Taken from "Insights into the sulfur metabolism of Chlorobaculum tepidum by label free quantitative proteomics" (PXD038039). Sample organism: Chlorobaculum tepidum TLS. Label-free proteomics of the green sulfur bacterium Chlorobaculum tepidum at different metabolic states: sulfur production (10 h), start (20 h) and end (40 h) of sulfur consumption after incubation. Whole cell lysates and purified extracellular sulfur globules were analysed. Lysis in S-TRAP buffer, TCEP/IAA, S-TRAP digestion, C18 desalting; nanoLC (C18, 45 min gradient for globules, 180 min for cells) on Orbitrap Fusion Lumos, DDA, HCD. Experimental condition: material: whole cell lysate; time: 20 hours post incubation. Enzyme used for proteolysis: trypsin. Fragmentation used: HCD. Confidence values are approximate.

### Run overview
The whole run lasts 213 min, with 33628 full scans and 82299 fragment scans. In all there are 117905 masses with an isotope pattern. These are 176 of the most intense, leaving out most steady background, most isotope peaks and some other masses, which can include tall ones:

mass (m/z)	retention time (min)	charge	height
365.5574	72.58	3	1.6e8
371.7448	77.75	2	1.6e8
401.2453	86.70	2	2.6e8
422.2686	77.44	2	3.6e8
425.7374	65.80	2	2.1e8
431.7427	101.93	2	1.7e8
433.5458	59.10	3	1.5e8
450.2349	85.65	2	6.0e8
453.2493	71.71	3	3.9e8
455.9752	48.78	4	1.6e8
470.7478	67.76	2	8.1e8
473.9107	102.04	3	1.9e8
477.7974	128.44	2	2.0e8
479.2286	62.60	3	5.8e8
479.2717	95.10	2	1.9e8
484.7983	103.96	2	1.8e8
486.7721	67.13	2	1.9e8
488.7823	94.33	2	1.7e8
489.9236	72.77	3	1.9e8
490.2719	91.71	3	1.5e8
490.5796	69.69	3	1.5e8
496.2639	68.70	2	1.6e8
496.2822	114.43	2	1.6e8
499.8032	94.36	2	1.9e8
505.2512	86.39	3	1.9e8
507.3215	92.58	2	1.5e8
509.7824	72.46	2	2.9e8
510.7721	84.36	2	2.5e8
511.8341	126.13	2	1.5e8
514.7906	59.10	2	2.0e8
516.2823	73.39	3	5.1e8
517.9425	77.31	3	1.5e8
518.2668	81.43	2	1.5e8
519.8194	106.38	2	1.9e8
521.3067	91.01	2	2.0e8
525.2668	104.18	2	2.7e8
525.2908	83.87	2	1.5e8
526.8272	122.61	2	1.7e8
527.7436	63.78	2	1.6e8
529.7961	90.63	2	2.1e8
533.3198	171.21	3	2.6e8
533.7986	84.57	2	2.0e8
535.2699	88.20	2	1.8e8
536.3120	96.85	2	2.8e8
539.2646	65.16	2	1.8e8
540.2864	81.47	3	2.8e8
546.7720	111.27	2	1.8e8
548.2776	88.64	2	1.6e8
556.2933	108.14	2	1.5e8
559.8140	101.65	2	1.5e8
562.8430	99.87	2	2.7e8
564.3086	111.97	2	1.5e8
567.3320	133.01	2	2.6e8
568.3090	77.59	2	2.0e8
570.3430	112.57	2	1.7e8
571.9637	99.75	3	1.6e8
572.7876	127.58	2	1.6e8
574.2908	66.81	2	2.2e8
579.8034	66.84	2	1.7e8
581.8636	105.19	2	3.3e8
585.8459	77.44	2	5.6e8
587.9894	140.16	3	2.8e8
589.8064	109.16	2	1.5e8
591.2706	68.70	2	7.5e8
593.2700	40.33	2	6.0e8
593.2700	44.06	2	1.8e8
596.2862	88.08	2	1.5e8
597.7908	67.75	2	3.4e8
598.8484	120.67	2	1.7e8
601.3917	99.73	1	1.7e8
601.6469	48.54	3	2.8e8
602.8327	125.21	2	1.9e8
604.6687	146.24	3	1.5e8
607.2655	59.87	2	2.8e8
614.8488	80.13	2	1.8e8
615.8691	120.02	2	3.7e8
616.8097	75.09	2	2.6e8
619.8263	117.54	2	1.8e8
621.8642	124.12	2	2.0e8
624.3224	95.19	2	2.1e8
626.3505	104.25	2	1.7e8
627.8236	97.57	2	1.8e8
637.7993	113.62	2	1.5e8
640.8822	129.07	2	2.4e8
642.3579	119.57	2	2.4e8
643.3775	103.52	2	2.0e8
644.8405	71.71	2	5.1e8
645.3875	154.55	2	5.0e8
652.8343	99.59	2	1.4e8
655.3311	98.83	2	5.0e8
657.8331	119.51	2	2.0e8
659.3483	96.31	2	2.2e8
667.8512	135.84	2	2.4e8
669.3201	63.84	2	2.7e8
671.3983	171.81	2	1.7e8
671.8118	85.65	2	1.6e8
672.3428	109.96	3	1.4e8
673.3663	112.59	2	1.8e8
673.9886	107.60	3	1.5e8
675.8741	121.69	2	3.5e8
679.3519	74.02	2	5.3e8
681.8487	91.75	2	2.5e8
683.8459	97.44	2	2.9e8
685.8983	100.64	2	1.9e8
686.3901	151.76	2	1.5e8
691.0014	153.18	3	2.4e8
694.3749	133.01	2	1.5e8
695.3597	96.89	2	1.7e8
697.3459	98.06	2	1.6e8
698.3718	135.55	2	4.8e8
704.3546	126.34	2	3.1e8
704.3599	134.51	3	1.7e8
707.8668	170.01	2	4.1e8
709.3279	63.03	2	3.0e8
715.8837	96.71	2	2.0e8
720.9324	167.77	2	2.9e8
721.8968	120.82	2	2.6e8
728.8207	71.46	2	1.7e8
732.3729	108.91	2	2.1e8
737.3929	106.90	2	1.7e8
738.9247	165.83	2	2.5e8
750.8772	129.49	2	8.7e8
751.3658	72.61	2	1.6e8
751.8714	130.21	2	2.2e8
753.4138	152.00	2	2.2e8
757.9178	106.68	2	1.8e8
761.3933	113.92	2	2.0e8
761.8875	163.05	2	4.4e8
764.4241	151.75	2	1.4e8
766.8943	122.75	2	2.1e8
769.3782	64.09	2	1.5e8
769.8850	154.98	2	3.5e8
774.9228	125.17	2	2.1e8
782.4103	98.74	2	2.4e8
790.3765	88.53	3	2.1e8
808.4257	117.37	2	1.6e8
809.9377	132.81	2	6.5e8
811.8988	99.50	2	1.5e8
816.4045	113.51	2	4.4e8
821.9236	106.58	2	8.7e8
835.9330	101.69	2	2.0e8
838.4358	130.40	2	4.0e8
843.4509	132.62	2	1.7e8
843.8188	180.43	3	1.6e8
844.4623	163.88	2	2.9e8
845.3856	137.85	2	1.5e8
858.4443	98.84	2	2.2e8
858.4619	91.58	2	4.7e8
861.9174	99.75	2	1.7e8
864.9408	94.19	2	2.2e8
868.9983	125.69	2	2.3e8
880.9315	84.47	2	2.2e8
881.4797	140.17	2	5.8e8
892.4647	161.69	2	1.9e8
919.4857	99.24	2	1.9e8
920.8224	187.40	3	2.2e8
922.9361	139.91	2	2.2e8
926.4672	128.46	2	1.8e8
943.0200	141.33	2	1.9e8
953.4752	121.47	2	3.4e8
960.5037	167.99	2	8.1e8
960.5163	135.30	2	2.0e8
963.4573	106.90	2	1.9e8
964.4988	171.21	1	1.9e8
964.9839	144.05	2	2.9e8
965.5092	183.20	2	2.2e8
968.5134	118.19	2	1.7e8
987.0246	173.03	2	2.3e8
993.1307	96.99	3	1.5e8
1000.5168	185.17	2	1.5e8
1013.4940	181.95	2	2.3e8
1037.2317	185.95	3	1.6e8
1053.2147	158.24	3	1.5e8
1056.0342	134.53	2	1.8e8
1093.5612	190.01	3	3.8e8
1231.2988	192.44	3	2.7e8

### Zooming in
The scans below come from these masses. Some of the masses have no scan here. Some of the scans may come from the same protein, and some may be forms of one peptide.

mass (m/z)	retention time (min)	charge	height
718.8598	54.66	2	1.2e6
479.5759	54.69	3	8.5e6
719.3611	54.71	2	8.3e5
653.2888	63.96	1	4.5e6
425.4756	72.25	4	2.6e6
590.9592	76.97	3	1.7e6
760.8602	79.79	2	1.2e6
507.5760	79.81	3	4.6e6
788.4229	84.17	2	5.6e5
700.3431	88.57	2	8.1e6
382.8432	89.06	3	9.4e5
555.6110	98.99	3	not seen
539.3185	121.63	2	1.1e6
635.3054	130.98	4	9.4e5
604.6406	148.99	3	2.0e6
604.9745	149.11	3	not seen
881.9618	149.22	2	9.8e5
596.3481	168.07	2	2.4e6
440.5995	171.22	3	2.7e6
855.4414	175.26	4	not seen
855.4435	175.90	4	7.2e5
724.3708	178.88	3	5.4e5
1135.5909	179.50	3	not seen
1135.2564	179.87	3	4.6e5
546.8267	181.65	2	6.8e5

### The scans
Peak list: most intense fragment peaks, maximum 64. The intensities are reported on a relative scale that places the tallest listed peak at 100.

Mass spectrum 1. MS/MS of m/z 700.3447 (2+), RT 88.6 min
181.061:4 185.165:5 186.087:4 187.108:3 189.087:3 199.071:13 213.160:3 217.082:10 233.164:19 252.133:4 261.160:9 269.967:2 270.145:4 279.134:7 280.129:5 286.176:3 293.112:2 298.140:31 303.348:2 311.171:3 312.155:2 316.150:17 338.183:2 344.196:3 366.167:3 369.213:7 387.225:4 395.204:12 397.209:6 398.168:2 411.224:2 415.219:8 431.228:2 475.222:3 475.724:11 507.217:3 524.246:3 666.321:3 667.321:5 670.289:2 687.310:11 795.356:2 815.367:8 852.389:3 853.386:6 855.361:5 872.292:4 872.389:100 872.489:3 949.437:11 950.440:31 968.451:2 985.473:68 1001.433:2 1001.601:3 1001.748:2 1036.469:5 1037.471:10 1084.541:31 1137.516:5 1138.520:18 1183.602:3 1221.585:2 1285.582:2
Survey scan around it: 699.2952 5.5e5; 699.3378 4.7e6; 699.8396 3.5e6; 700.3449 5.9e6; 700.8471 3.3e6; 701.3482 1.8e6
Marked peaks:
338.18: y2 +YR
395.20: y3 +G
524.25: y4 +E
687.31: y5 +Y
815.37: y6 +Q
872.39: y7 +G
985.47: y8 +I
1084.54: y9 +V
1183.60: y10 +V
217.08: b2 +ES
316.15: b3 +V
415.22: b4 +V
507.22: y4-NH3
670.29: y5-NH3
855.36: y7-NH3
968.45: y8-NH3
199.07: b2-H2O
298.14: b3-H2O
397.21: b4-H2O
189.09: a2
387.23: a4
185.17: int VI-CO
186.09: int GQ
187.11: int SV
213.16: int VI
286.18: int SVV
293.11: int YE
Proposed peptide: ESVVIGQYEGYR, secure, 99%
Source protein: Glucose-6-phosphate 1-dehydrogenase (zwf, Q8KBB6)

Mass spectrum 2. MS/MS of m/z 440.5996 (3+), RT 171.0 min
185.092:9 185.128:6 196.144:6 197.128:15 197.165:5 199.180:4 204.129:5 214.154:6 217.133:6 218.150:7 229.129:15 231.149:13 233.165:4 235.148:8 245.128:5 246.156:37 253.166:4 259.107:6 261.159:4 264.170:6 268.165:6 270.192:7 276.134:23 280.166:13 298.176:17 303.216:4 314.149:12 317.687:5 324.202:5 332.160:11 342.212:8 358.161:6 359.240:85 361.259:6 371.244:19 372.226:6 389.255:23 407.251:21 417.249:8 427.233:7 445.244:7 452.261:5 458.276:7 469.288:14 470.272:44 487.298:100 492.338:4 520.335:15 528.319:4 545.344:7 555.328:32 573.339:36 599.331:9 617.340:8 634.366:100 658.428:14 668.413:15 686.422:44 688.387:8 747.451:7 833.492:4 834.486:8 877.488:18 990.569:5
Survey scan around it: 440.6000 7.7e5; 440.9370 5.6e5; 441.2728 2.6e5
Marked peaks:
246.16: y2 +AR
359.24: y3 +L
487.30: y4 +Q
634.37: y5 +F
317.69: y5²⁺
747.45: y6 +I
834.49: y7 +S
389.26: b3 +KLF
573.34: b5 +PS
686.42: b6 +I
833.49: b7 +F
417.25: b7²⁺
229.13: y2-NH3
342.21: y3-NH3
469.29: y4-H2O
470.27: y4-NH3
617.34: y5-NH3
371.24: b3-H2O
372.23: b3-NH3
555.33: b5-H2O
668.41: b6-H2O
361.26: a3
545.34: a5
658.43: a6
185.09: int PS
185.13: int LA
217.13: int FP-CO
233.17: int LF-CO
245.13: int FP
261.16: int LF
276.13: int FQ
280.17: int PSI-H2O
298.18: int PSI
314.15: int FPS-H2O
332.16: int FPS
445.24: int LFPS
Proposed peptide: KLFPSIFQLAR, secure, 99%
Source protein: Glucose-6-phosphate 1-dehydrogenase (zwf, Q8KBB6)
Probably mixed in: IRHLLEDLLAK [z=3] - y2 218.15, b2 270.19, b3 407.25, b4 520.34, y6 688.39, b7 877.49, b8 990.57

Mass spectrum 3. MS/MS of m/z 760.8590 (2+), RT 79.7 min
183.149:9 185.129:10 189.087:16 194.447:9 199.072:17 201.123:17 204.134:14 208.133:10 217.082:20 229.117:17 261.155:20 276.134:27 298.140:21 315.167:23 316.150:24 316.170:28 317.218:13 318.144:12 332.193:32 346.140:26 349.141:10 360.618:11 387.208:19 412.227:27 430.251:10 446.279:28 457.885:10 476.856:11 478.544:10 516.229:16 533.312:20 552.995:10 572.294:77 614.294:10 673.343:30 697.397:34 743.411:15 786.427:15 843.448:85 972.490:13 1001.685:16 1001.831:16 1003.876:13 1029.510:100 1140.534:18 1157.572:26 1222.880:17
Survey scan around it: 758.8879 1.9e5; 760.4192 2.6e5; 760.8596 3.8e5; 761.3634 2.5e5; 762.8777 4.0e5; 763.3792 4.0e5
Marked peaks:
572.29: y4
673.34: y5 +T
786.43: y6 +L
843.45: y7 +G
972.49: y8 +E
1029.51: y9 +G
1157.57: y10 +Q
217.08: b2 +DT
1140.53: y10-NH3
199.07: b2-H2O
346.14: b3-H2O
189.09: a2
276.13: int FQ
Proposed peptide: DTFQGEGLTPYHR, secure, 99%
Source protein: Glucose-6-phosphate 1-dehydrogenase (zwf, Q8KBB6)

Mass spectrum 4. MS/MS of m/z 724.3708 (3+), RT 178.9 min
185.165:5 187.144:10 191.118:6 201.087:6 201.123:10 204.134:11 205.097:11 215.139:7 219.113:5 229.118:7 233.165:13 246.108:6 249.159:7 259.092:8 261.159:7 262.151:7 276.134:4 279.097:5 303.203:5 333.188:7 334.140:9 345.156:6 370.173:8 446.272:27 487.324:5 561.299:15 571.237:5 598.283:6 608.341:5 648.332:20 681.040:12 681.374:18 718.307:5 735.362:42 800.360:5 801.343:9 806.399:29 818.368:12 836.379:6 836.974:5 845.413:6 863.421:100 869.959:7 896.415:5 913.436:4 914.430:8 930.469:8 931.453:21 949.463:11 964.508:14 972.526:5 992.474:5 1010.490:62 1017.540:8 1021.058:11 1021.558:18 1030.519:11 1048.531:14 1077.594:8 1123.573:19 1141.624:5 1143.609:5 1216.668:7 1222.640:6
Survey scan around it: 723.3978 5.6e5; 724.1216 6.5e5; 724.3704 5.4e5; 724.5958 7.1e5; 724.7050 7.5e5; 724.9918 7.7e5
Marked peaks:
262.15: y2 +SR
333.19: y3 +A
446.27: y4 +L
561.30: y5 +D
648.33: y6 +S
735.36: y7 +S
806.40: y8 +A
863.42: y9 +G
1010.49: y10 +F
1123.57: y11 +I
1222.64: y12 +V
246.11: b3 +SGT
836.38: b8
949.46: b9 +I
1048.53: b10 +V
845.41: y9-H2O
992.47: y10-H2O
571.24: b6-NH3
718.31: b7-NH3
818.37: b8-H2O
931.45: b9-H2O
1030.52: b10-H2O
1143.61: b11-H2O
187.14: int TL-CO
201.12: int LD-CO
205.10: int FG
215.14: int TL
229.12: int LD
233.17: int IF-CO
261.16: int IF
276.13: int FGA
Proposed peptide: SGTLDNFTIVIFGASSDLASR, secure, 99%
Source protein: Glucose-6-phosphate 1-dehydrogenase (zwf, Q8KBB6)

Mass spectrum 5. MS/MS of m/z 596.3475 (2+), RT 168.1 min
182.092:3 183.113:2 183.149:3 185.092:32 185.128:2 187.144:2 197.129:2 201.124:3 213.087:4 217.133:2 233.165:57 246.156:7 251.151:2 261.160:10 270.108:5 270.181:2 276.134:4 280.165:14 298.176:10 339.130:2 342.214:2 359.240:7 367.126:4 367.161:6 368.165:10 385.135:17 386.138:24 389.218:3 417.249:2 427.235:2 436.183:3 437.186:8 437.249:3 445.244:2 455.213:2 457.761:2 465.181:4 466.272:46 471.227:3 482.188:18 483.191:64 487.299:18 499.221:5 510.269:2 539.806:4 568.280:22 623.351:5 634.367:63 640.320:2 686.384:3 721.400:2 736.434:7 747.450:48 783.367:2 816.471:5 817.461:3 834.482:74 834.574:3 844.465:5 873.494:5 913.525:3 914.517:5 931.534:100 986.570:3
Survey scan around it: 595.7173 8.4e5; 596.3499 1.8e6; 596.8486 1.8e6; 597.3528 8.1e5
Relative to scan 2, this peptide measures about 128.10 Da lighter. Shared peaks include that scan's y2, y3, y4, y5, y6 and y7. Moved by the same mass: scan 2's b3 to 261.16 (b2 here), b5 to 445.24 (b4 here).
Marked peaks:
246.16: y2 +AR
359.24: y3 +L
487.30: y4 +Q
634.37: y5 +F
747.45: y6 +I
834.48: y7 +S
931.53: y8 +P
466.27: y8²⁺
539.81: y9²⁺ +F
261.16: b2 +LF
445.24: b4 +PS
342.21: y3-NH3
816.47: y7-H2O
817.46: y7-NH3
913.53: y8-H2O
914.52: y8-NH3
457.76: y8-NH3²⁺
427.24: b4-H2O
233.17: a2
417.25: a4
183.11: int SI-H2O
185.09: int PS
185.13: int LA
201.12: int SI
276.13: int FQ
280.17: int PSI-H2O
298.18: int PSI
389.22: int IFQ
686.38: int PSIFQL
Proposed peptide: LFPSIFQLAR, secure, 99%
Source protein: Glucose-6-phosphate 1-dehydrogenase (zwf, Q8KBB6)

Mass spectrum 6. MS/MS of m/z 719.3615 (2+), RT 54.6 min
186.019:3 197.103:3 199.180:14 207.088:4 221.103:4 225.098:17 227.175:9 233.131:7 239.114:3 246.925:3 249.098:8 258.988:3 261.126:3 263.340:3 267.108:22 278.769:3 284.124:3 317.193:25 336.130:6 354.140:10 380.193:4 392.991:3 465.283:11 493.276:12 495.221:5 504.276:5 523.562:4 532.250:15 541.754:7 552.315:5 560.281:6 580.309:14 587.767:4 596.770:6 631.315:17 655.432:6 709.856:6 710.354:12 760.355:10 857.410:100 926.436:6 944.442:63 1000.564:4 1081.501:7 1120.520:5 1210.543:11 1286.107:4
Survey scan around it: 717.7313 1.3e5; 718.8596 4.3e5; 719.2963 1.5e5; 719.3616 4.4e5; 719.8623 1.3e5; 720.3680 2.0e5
Marked peaks:
317.19: y3 +AAR
560.28: y6 +AGD
631.32: y7 +A
760.36: y8 +E
857.41: y9 +P
944.44: y10 +S
1081.50: y11 +H
1210.54: y12 +E
227.18: b2 +LL
493.28: b4 +EH
580.31: b5 +S
1120.52: b11
926.44: y10-H2O
532.25: y11-H2O²⁺
596.77: y12-H2O²⁺
199.18: a2
465.28: a4
552.32: a5
709.86: prec-H2O²⁺
197.10: int HS-CO
207.09: int HS-H2O
225.10: int HS
239.11: int EH-CO
249.10: int EH-H2O
267.11: int EH
336.13: int EHS-H2O
354.14: int EHS
380.19: int LEH
710.35: prec-H2O²⁺ 13C
Proposed peptide: LLEHSPEAAGDAAR as its M+1 isotope, secure, 99%
Source protein: Glucose-6-phosphate 1-dehydrogenase (zwf, Q8KBB6)

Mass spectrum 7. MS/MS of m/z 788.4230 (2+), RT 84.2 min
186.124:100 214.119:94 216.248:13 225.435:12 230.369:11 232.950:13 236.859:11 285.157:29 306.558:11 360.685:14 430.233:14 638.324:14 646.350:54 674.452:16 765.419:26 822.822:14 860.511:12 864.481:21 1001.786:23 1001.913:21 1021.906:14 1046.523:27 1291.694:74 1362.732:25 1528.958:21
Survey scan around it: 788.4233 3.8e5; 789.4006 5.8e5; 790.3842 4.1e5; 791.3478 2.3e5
Marked peaks:
765.42: y7
864.48: y8 +V
1291.69: y12
646.35: y12²⁺
1362.73: y13 +A
214.12: b2 +NV
285.16: b3 +A
186.12: a2
430.23: int DSKV
Proposed peptide: NVAPDSKVETFAAVK, probable, 90%
Source protein: Glucose-6-phosphate 1-dehydrogenase (zwf, Q8KBB6)

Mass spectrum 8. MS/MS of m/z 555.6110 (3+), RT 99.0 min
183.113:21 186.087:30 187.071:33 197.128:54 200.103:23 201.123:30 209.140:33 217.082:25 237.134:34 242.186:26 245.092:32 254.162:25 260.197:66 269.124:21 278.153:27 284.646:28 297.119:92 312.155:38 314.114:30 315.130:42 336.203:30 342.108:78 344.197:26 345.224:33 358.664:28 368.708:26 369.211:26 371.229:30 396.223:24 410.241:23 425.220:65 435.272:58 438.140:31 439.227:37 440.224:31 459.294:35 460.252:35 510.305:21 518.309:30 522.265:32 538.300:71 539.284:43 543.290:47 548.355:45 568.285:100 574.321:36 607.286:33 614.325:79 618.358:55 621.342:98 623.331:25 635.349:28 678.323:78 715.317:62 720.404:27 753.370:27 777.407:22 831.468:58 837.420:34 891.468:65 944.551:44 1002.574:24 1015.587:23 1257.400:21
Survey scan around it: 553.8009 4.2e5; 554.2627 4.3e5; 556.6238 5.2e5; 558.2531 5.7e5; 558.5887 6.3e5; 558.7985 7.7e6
Marked peaks:
278.15: y2 +MK
425.22: y3 +F
621.34: y5 +PV
837.42: y7 +TD
254.16: b2 +RP
440.22: b4 +GE
568.29: b5 +Q
284.65: b5²⁺
715.32: b6 +M[Oxidation]
237.13: b2-NH3
Proposed peptide: RPGEQM[Oxidation]ITDPVFMK, secure, 99%
Source protein: Glucose-6-phosphate 1-dehydrogenase (zwf, Q8KBB6)

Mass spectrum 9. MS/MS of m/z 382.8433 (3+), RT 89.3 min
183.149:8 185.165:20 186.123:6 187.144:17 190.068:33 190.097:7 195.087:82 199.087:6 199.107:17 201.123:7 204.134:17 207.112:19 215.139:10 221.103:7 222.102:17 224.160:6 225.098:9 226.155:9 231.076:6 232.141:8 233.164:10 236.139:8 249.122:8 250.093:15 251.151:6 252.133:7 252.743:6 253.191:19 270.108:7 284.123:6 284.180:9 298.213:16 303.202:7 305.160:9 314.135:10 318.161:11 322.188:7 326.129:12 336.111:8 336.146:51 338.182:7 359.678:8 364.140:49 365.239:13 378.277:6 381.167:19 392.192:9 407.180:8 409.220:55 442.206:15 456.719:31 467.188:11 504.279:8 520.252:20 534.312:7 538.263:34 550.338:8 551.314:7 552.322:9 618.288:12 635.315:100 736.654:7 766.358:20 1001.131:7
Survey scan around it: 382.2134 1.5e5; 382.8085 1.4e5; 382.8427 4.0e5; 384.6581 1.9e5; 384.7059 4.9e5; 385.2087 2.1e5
Marked peaks:
322.19: y2 +FR
409.22: y3 +S
538.26: y4 +E
635.32: y5 +P
318.16: y5²⁺
766.36: y6 +M
381.17: b3 +WGH
305.16: y2-NH3
392.19: y3-NH3
520.25: y4-H2O
618.29: y5-NH3
314.14: int PES
326.13: int GHM
Proposed peptide: WGHMPESFR, secure, 99%
Source protein: Glucose-6-phosphate 1-dehydrogenase (zwf, Q8KBB6)

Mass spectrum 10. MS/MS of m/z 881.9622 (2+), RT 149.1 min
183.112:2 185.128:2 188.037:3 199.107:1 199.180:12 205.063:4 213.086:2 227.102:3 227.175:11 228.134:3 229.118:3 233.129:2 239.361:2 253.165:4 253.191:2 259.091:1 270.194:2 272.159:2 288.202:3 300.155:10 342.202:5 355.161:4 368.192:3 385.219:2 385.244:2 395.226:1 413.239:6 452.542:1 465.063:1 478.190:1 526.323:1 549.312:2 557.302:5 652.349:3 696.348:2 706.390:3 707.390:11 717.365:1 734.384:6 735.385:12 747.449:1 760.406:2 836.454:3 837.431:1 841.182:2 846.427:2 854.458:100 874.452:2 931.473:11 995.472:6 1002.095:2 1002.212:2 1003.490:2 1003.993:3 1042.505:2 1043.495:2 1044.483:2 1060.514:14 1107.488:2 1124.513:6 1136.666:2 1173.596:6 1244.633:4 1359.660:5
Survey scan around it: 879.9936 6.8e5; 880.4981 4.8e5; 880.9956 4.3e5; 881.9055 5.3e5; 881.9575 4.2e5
Marked peaks:
288.20: y2 +IR
549.31: y4 +NF
696.35: y5 +M[Oxidation]
995.47: y8 +GNQ
1124.51: y9 +E
227.18: b2 +LL
526.32: b5 +LDA
270.19: y2-H2O
760.41: y6-CH4SO
874.45: y7-CH4SO
931.47: y8-CH4SO
1060.51: y9-CH4SO
1107.49: y9-NH3
1173.60: y10-CH4SO
1244.63: y11-CH4SO
1359.66: y12-CH4SO
199.18: a2
Proposed peptide: LLLDAIEGNQM[Oxidation]NFIR, probable, 90%
Source protein: Glucose-6-phosphate 1-dehydrogenase (zwf, Q8KBB6)

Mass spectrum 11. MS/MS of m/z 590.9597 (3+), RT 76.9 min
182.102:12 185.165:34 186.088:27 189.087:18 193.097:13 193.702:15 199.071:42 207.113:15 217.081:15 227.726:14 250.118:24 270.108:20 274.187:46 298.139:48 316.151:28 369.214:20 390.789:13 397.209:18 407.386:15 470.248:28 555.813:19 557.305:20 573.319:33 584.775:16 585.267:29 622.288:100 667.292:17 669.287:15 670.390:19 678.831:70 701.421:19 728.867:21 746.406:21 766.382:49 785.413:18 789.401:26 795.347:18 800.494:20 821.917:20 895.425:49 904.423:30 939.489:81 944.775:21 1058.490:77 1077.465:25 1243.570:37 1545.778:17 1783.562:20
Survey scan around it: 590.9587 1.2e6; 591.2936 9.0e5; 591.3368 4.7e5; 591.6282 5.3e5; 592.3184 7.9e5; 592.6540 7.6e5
Against scan 1, the neutral mass is about 371.18 Da heavier. Recurring here: scan 1's b2 and b3. Shifted by that mass: scan 1's y3 to 766.38 (y6 here), y4 to 895.43 (y7 here), y5 to 1058.49 (y8 here), y7 to 1243.57 (y10 here).
Marked peaks:
766.38: y6
895.43: y7 +E
1058.49: y8 +Y
1243.57: y10 +GQ
622.29: y10²⁺
678.83: y11²⁺ +I
217.08: b2 +ES
316.15: b3 +V
584.78: y9-H2O²⁺
585.27: y9-NH3²⁺
199.07: b2-H2O
298.14: b3-H2O
397.21: b4-H2O
189.09: a2
186.09: int GQ
Proposed peptide: ESVVIGQYEGYRNEK, secure, 99%
Source protein: Glucose-6-phosphate 1-dehydrogenase (zwf, Q8KBB6)

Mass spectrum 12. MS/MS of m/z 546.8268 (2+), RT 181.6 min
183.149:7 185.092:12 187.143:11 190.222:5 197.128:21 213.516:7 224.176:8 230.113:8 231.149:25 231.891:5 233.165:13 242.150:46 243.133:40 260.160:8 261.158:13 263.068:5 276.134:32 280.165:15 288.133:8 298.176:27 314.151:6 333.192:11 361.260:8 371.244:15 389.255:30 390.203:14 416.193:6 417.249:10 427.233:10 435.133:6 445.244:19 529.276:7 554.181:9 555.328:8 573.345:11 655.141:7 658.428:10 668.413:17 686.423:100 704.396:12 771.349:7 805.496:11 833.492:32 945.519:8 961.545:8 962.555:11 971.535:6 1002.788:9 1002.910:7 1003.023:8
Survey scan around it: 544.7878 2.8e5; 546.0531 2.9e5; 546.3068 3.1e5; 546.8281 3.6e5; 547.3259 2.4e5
Against scan 2, the neutral mass is about 227.14 Da lighter. Recurring here: scan 2's b3, b5, b6, b7 and b7²⁺. Moved by the same mass: that scan's y4 to 260.16 (y2 here).
Marked peaks:
260.16: y2 +QL
704.40: y6
389.26: b3 +KLF
573.35: b5 +PS
686.42: b6 +I
833.49: b7 +F
417.25: b7²⁺
961.55: b8 +Q
242.15: y2-H2O
243.13: y2-NH3
390.20: y3-NH3
224.18: b2-H2O
371.24: b3-H2O
555.33: b5-H2O
668.41: b6-H2O
361.26: a3
658.43: a6
805.50: a7
185.09: int PS
233.17: int LF-CO
261.16: int LF
276.13: int FQ
280.17: int PSI-H2O
298.18: int PSI
445.24: int LFPS
Proposed peptide: KLFPSIFQL, secure, 99%
Source protein: Glucose-6-phosphate 1-dehydrogenase (zwf, Q8KBB6)

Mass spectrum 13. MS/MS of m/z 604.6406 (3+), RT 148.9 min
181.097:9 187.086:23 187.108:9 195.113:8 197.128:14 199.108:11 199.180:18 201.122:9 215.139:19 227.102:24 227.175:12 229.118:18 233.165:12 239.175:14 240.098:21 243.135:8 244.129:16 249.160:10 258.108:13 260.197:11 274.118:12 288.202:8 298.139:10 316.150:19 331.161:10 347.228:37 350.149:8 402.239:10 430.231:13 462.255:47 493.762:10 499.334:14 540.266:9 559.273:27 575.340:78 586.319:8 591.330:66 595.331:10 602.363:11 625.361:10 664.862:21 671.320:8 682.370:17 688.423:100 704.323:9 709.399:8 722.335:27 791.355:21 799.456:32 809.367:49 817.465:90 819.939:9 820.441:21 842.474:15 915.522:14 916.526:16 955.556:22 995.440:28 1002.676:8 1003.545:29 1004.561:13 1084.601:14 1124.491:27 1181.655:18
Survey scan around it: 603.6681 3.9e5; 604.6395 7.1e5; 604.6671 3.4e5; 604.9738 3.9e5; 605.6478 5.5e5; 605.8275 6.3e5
Marked peaks:
260.20: y2 +LK
347.23: y3 +S
462.26: y4 +D
575.34: y5 +I
688.42: y6 +I
817.47: y7 +E
1003.55: y8 +W
244.13: b2 +KD
331.16: b3 +S
430.23: b4 +V
559.27: b5 +E
722.34: b6 +Y
809.37: b7 +S
995.44: b8 +W
1124.49: b9 +E
799.46: y7-H2O
493.76: y8-NH3²⁺
227.10: b2-NH3
704.32: b6-H2O
791.36: b7-H2O
187.11: int SV
199.18: int II-CO
201.12: int SL
215.14: int EI-CO
227.18: int II
229.12: int VE
243.14: int EI
274.12: int SW
298.14: int SVE-H2O
316.15: int SVE
Proposed peptide: KDSVEYSWEIIDSLK, secure, 99%
Source protein: Glucose-6-phosphate 1-dehydrogenase (zwf, Q8KBB6)

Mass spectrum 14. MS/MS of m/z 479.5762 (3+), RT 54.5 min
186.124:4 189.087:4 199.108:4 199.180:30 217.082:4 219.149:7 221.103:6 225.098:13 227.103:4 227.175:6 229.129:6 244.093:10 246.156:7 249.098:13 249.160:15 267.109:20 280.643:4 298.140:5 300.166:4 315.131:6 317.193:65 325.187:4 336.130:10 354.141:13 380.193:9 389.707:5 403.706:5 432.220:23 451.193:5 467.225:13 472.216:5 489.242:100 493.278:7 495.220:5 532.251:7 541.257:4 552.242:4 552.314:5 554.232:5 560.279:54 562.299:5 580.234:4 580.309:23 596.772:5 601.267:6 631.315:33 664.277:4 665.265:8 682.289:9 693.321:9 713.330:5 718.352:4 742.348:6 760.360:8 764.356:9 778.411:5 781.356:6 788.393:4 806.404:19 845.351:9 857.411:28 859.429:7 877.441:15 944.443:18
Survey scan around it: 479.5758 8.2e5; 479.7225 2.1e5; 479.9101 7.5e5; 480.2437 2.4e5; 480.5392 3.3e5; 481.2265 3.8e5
Marked peaks:
246.16: y2 +AR
317.19: y3 +A
432.22: y4 +D
489.24: y5 +G
560.28: y6 +A
280.64: y6²⁺
631.32: y7 +A
760.36: y8 +E
857.41: y9 +P
944.44: y10 +S
541.26: y11²⁺ +H
227.18: b2 +LL
493.28: b4 +EH
580.31: b5 +S
806.40: b7 +PE
403.71: b7²⁺
877.44: b8 +A
229.13: y2-NH3
300.17: y3-NH3
472.22: y5-NH3
742.35: y8-H2O
532.25: y11-H2O²⁺
596.77: y12-H2O²⁺
562.30: b5-H2O
788.39: b7-H2O
859.43: b8-H2O
199.18: a2
552.31: a5
778.41: a7
199.11: int PE-CO
225.10: int HS
227.10: int PE
244.09: int AGD
249.10: int EH-H2O
267.11: int EH
298.14: int PEA
315.13: int AAGD
336.13: int EHS-H2O
354.14: int EHS
380.19: int LEH
451.19: int EHSP
467.23: int LEHS
Proposed peptide: LLEHSPEAAGDAAR, secure, 99%
Source protein: Glucose-6-phosphate 1-dehydrogenase (zwf, Q8KBB6)

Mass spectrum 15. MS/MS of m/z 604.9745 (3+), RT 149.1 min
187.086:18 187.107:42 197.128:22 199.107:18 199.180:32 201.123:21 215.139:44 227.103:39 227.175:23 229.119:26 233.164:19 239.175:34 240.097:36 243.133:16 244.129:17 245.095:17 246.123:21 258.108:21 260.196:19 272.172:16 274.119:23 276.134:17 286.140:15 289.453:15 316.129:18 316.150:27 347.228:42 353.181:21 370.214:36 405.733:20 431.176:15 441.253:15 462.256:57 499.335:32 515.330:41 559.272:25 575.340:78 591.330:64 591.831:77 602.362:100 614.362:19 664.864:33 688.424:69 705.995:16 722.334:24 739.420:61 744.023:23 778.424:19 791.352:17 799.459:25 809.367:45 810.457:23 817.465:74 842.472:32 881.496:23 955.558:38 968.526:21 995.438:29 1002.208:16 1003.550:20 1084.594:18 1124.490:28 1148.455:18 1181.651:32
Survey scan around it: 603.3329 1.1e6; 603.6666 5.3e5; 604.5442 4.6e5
Marked peaks:
260.20: y2 +LK
347.23: y3 +S
462.26: y4 +D
575.34: y5 +I
688.42: y6 +I
817.47: y7 +E
1003.55: y8 +W
244.13: b2 +KD
559.27: b5 +SVE
722.33: b6 +Y
809.37: b7 +S
995.44: b8 +W
1124.49: b9 +E
799.46: y7-H2O
227.10: b2-NH3
791.35: b7-H2O
316.15: int SVE
431.18: int DSVE
Proposed peptide: KDSVEYSWEIIDSLK as its M+1 isotope, secure, 99%
Source protein: Glucose-6-phosphate 1-dehydrogenase (zwf, Q8KBB6)

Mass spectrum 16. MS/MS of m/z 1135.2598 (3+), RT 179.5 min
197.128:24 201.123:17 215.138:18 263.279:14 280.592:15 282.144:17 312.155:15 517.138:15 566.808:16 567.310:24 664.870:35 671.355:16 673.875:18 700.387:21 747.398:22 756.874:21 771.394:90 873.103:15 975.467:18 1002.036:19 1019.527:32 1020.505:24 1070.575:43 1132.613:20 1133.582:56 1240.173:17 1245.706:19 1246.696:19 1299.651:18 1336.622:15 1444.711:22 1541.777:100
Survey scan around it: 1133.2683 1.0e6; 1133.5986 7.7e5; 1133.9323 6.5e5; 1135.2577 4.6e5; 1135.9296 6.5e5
Marked peaks:
747.40: y6
1020.51: y9 +SAD
1133.58: y10 +L
1444.71: y13 +PVD
1541.78: y14 +P
771.39: y14²⁺
1019.53: b9
1132.61: b10 +L
566.81: b10²⁺
1245.71: b11 +L
673.88: b12²⁺ +T
664.87: b12-H2O²⁺
700.39: b13-H2O²⁺
201.12: a2
197.13: int PV
215.14: int LT
312.16: int PVD
567.31: b10²⁺ 13C
Proposed peptide: DIIQNHGLQLLTAIAMEPPVDLSADSIRDEK as its M+1 isotope, probable, 90%
Source protein: Glucose-6-phosphate 1-dehydrogenase (zwf, Q8KBB6)

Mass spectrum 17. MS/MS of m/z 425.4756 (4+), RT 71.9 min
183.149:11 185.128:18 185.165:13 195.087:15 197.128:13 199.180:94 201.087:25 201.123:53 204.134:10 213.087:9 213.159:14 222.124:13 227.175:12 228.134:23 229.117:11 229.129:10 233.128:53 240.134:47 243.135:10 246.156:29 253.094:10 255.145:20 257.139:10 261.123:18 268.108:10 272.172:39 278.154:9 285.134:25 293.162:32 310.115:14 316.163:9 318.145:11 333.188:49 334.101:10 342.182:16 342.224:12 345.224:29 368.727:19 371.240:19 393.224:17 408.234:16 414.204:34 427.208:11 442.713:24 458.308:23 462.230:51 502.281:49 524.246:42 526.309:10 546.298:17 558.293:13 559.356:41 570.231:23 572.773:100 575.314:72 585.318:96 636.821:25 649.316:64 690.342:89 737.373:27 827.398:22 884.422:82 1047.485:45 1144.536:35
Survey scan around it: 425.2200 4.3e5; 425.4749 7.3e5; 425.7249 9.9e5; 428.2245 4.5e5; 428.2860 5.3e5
Marked peaks:
246.16: y2 +AR
333.19: y3 +S
462.23: y4 +E
575.31: y5 +L
690.34: y6 +D
827.40: y7 +H
414.20: y7²⁺
884.42: y8 +G
442.71: y8²⁺
1047.49: y9 +Y
524.25: y9²⁺
1144.54: y10 +P
572.77: y10²⁺
636.82: y11²⁺ +K
227.18: b2 +LI
408.23: b7²⁺
229.13: y2-NH3
316.16: y3-NH3
558.29: y5-NH3
199.18: a2
185.13: int IA
195.09: int GH
201.09: int AE
201.12: int DL-CO
229.12: int DL
233.13: int PY-CO
243.14: int LE
253.09: int HD
261.12: int PY
310.12: int GHD
318.15: int PYG
570.23: int PYGHD
Proposed peptide: LIAEKPYGHDLESAR, secure, 99%
Source protein: Glucose-6-phosphate 1-dehydrogenase (zwf, Q8KBB6)

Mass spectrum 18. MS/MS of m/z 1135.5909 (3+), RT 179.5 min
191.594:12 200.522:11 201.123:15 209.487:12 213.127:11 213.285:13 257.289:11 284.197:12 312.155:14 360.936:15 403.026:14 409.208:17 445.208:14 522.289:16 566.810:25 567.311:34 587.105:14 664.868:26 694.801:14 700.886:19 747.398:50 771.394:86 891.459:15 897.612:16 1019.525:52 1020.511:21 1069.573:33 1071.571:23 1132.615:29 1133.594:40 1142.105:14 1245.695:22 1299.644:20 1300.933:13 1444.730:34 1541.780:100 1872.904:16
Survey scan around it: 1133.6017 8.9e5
Marked peaks:
747.40: y6
1133.59: y10
1444.73: y13 +PVD
1541.78: y14 +P
771.39: y14²⁺
1872.90: y17 +AME
891.46: b8
1019.53: b9 +Q
1132.62: b10 +L
566.81: b10²⁺
1245.70: b11 +L
664.87: b12-H2O²⁺
700.89: b13-NH3²⁺
1069.57: b20-NH3²⁺
201.12: a2
312.16: int PVD
409.21: int PPVD
522.29: int PPVDL
567.31: b10²⁺ 13C
Proposed peptide: DIIQNHGLQLLTAIAMEPPVDLSADSIRDEK as its M+2 isotope, probable, 90%
Source protein: Glucose-6-phosphate 1-dehydrogenase (zwf, Q8KBB6)

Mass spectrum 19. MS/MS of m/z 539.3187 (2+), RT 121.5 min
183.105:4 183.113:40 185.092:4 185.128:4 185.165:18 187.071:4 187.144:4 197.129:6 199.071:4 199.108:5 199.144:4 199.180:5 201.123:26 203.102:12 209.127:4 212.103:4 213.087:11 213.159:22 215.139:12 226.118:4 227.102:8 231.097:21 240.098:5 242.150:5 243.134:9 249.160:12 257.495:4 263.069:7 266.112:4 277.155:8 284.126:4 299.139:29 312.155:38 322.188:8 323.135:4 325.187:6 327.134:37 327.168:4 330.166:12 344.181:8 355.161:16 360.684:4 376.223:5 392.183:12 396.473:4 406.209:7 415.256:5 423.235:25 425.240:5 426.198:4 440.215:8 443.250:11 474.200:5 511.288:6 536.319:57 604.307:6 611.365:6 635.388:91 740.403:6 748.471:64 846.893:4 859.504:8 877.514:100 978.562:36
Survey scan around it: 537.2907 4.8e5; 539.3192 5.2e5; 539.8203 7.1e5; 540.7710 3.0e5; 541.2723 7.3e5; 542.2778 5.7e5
Marked peaks:
322.19: y2 +FR
423.24: y3 +T
536.32: y4 +I
635.39: y5 +V
748.47: y6 +I
877.51: y7 +E
978.56: y8 +T
201.12: b2 +VT
330.17: b3 +E
443.25: b4 +I
406.21: y3-NH3
859.50: y7-H2O
183.11: b2-H2O
312.16: b3-H2O
425.24: b4-H2O
415.26: a4
185.17: int IV-CO
187.14: int IT-CO
197.13: int IT-H2O
203.10: int TE-CO
213.09: int TE-H2O
213.16: int IV
215.14: int IT
231.10: int TE
243.13: int EI
344.18: int TEI
Proposed peptide: VTEIVITFR, secure, 99%
Source protein: Glucose-6-phosphate 1-dehydrogenase (zwf, Q8KBB6)

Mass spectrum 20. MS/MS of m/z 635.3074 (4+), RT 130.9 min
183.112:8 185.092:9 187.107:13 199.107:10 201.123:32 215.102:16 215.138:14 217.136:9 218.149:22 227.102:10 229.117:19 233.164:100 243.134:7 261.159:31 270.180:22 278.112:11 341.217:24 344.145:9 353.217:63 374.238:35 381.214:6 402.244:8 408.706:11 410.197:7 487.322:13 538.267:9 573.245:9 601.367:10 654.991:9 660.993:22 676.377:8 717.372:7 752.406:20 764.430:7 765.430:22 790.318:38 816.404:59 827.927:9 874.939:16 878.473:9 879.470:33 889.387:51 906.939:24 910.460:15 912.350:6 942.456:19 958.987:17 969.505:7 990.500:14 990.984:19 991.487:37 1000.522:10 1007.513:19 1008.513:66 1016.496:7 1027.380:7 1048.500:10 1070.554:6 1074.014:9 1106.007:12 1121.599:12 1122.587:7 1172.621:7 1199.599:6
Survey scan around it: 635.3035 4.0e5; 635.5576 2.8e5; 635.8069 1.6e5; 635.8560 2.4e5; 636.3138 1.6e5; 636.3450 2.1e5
Marked peaks:
717.37: y11²⁺
906.94: y14²⁺ +SYE
942.46: y15²⁺ +A
990.98: y16²⁺ +P
660.99: y16³⁺
1048.50: y17²⁺ +D
1106.01: y18²⁺ +D
215.10: b2 +VD
874.94: y14-CH4SO²⁺
910.46: y15-CH4SO²⁺
958.99: y16-CH4SO²⁺
1016.50: y17-CH4SO²⁺
1074.01: y18-CH4SO²⁺
187.11: a2
991.49: y16²⁺ 13C
Proposed peptide: VDLDDPASYEVLRDEIM[Oxidation]REEK, probable, 90%
Source protein: Glucose-6-phosphate 1-dehydrogenase (zwf, Q8KBB6)

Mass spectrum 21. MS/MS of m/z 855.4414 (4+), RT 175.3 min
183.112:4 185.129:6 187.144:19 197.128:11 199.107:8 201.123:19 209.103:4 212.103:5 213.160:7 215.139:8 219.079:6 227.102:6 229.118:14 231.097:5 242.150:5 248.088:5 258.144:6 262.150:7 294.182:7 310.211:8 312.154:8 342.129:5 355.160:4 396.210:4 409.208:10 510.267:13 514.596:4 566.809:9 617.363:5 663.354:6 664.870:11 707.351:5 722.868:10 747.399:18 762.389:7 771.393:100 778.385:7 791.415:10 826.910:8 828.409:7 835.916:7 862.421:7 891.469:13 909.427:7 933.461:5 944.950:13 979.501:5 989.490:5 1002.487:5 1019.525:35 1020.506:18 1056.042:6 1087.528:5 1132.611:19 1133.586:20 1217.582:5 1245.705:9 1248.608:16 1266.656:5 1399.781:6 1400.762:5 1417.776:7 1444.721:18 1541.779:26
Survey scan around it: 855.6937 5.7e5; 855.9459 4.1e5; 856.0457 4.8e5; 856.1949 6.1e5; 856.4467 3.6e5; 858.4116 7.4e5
Marked peaks:
747.40: y6
862.42: y7 +D
933.46: y8 +A
1020.51: y9 +S
1133.59: y10 +L
1248.61: y11 +D
1444.72: y13 +PV
722.87: y13²⁺
1541.78: y14 +P
771.39: y14²⁺
514.60: y14³⁺
835.92: y15²⁺ +E
909.43: y16²⁺ +M[Oxidation]
944.95: y17²⁺ +A
1087.53: y20²⁺ +TAI
229.12: b2 +DI
778.39: b7
891.47: b8 +L
1019.53: b9 +Q
510.27: b9²⁺
1132.61: b10 +L
566.81: b10²⁺
1245.71: b11 +L
1417.78: b13 +TA
258.14: y2-H2O
762.39: y14-H2O²⁺
826.91: y15-H2O²⁺
664.87: b12-H2O²⁺
1399.78: b13-H2O
1400.76: b13-NH3
979.50: b18-NH3²⁺
201.12: a2
185.13: int AI
187.14: int LT-CO
197.13: int PV
199.11: int EP-CO
215.14: int LT
219.08: int AM[Oxidation]
227.10: int EP
242.15: int IQ
294.18: int PPV
312.15: int PVD
409.21: int PPVD
Proposed peptide: DIIQNHGLQLLTAIAM[Oxidation]EPPVDLSADSIRDEK, secure, 99%
Source protein: Glucose-6-phosphate 1-dehydrogenase (zwf, Q8KBB6)

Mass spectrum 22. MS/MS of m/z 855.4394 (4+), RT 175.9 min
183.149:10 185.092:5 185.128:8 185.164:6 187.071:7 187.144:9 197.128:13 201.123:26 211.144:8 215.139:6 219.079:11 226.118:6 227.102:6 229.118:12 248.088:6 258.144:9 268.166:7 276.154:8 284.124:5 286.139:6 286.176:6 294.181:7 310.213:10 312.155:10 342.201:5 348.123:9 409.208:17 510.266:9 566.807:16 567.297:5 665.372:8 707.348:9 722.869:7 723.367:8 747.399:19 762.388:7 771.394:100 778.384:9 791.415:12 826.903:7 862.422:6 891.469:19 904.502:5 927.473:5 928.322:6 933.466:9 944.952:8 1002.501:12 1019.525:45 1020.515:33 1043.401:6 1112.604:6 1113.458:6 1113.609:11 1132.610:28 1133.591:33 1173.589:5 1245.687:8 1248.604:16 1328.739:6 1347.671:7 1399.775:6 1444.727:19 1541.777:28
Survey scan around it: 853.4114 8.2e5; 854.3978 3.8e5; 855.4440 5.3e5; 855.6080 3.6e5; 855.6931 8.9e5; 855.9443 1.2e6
The same precursor as scan 21. Recurring here: scan 21's y8, y10, y11, y13, y13²⁺, y14, y14²⁺ and y17²⁺.
Marked peaks:
276.15: y2 +EK
747.40: y6
862.42: y7 +D
933.47: y8 +A
1133.59: y10 +LS
567.30: y10²⁺
1248.60: y11 +D
1347.67: y12 +V
1444.73: y13 +P
722.87: y13²⁺
1541.78: y14 +P
771.39: y14²⁺
944.95: y17²⁺ +AM[Oxidation]E
229.12: b2 +DI
342.20: b3 +I
778.38: b7
891.47: b8 +L
1019.53: b9 +Q
510.27: b9²⁺
1132.61: b10 +L
566.81: b10²⁺
1245.69: b11 +L
258.14: y2-H2O
762.39: y14-H2O²⁺
826.90: y15-H2O²⁺
1002.50: b9-NH3
1328.74: b12-H2O
1399.78: b13-H2O
201.12: a2
185.13: int AI
187.07: int AD
187.14: int LT-CO
197.13: int PV
215.14: int LT
219.08: int AM[Oxidation]
227.10: int EP
268.17: int LTA-H2O
286.18: int LTA
294.18: int PPV
312.16: int PVD
348.12: int AM[Oxidation]E
409.21: int PPVD
723.37: y13²⁺ 13C
Proposed peptide: DIIQNHGLQLLTAIAM[Oxidation]EPPVDLSADSIRDEK, secure, 99%
Source protein: Glucose-6-phosphate 1-dehydrogenase (zwf, Q8KBB6)

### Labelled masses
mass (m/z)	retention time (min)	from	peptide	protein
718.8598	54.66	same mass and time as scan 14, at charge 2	LLEHSPEAAGDAAR	zwf
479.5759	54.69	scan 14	LLEHSPEAAGDAAR	zwf
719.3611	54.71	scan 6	LLEHSPEAAGDAAR as its M+1 isotope	zwf
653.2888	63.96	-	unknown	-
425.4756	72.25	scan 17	LIAEKPYGHDLESAR	zwf
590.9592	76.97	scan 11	ESVVIGQYEGYRNEK	zwf
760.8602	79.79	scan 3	DTFQGEGLTPYHR	zwf
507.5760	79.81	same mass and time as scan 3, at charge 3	DTFQGEGLTPYHR	zwf
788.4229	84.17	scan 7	NVAPDSKVETFAAVK	zwf
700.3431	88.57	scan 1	ESVVIGQYEGYR	zwf
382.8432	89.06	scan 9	WGHMPESFR	zwf
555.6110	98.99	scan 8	RPGEQM[Oxidation]ITDPVFMK	zwf
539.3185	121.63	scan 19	VTEIVITFR	zwf
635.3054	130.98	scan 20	VDLDDPASYEVLRDEIM[Oxidation]REEK	zwf
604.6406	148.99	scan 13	KDSVEYSWEIIDSLK	zwf
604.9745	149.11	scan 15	KDSVEYSWEIIDSLK as its M+1 isotope	zwf
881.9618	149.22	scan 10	LLLDAIEGNQM[Oxidation]NFIR	zwf
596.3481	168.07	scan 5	LFPSIFQLAR	zwf
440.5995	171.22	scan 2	KLFPSIFQLAR	zwf
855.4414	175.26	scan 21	DIIQNHGLQLLTAIAM[Oxidation]EPPVDLSADSIRDEK	zwf
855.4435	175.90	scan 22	DIIQNHGLQLLTAIAM[Oxidation]EPPVDLSADSIRDEK	zwf
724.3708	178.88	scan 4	SGTLDNFTIVIFGASSDLASR	zwf
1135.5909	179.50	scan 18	DIIQNHGLQLLTAIAMEPPVDLSADSIRDEK as its M+2 isotope	zwf
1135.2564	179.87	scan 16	DIIQNHGLQLLTAIAMEPPVDLSADSIRDEK as its M+1 isotope	zwf
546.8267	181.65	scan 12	KLFPSIFQL	zwf

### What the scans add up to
- Scans 1, 2, 3, 4, 5, 6, 7, 8, 9, 10, 11, 12, 13, 14, 15, 16, 17, 18, 19, 20, 21 and 22: 17 peptides of Glucose-6-phosphate 1-dehydrogenase (zwf, Q8KBB6). These scans cover residues 2-42, 64-77, 90-110, 155-169, 246-276, 293-322, 347-355, 394-407 and 412-454 of its 479 residues.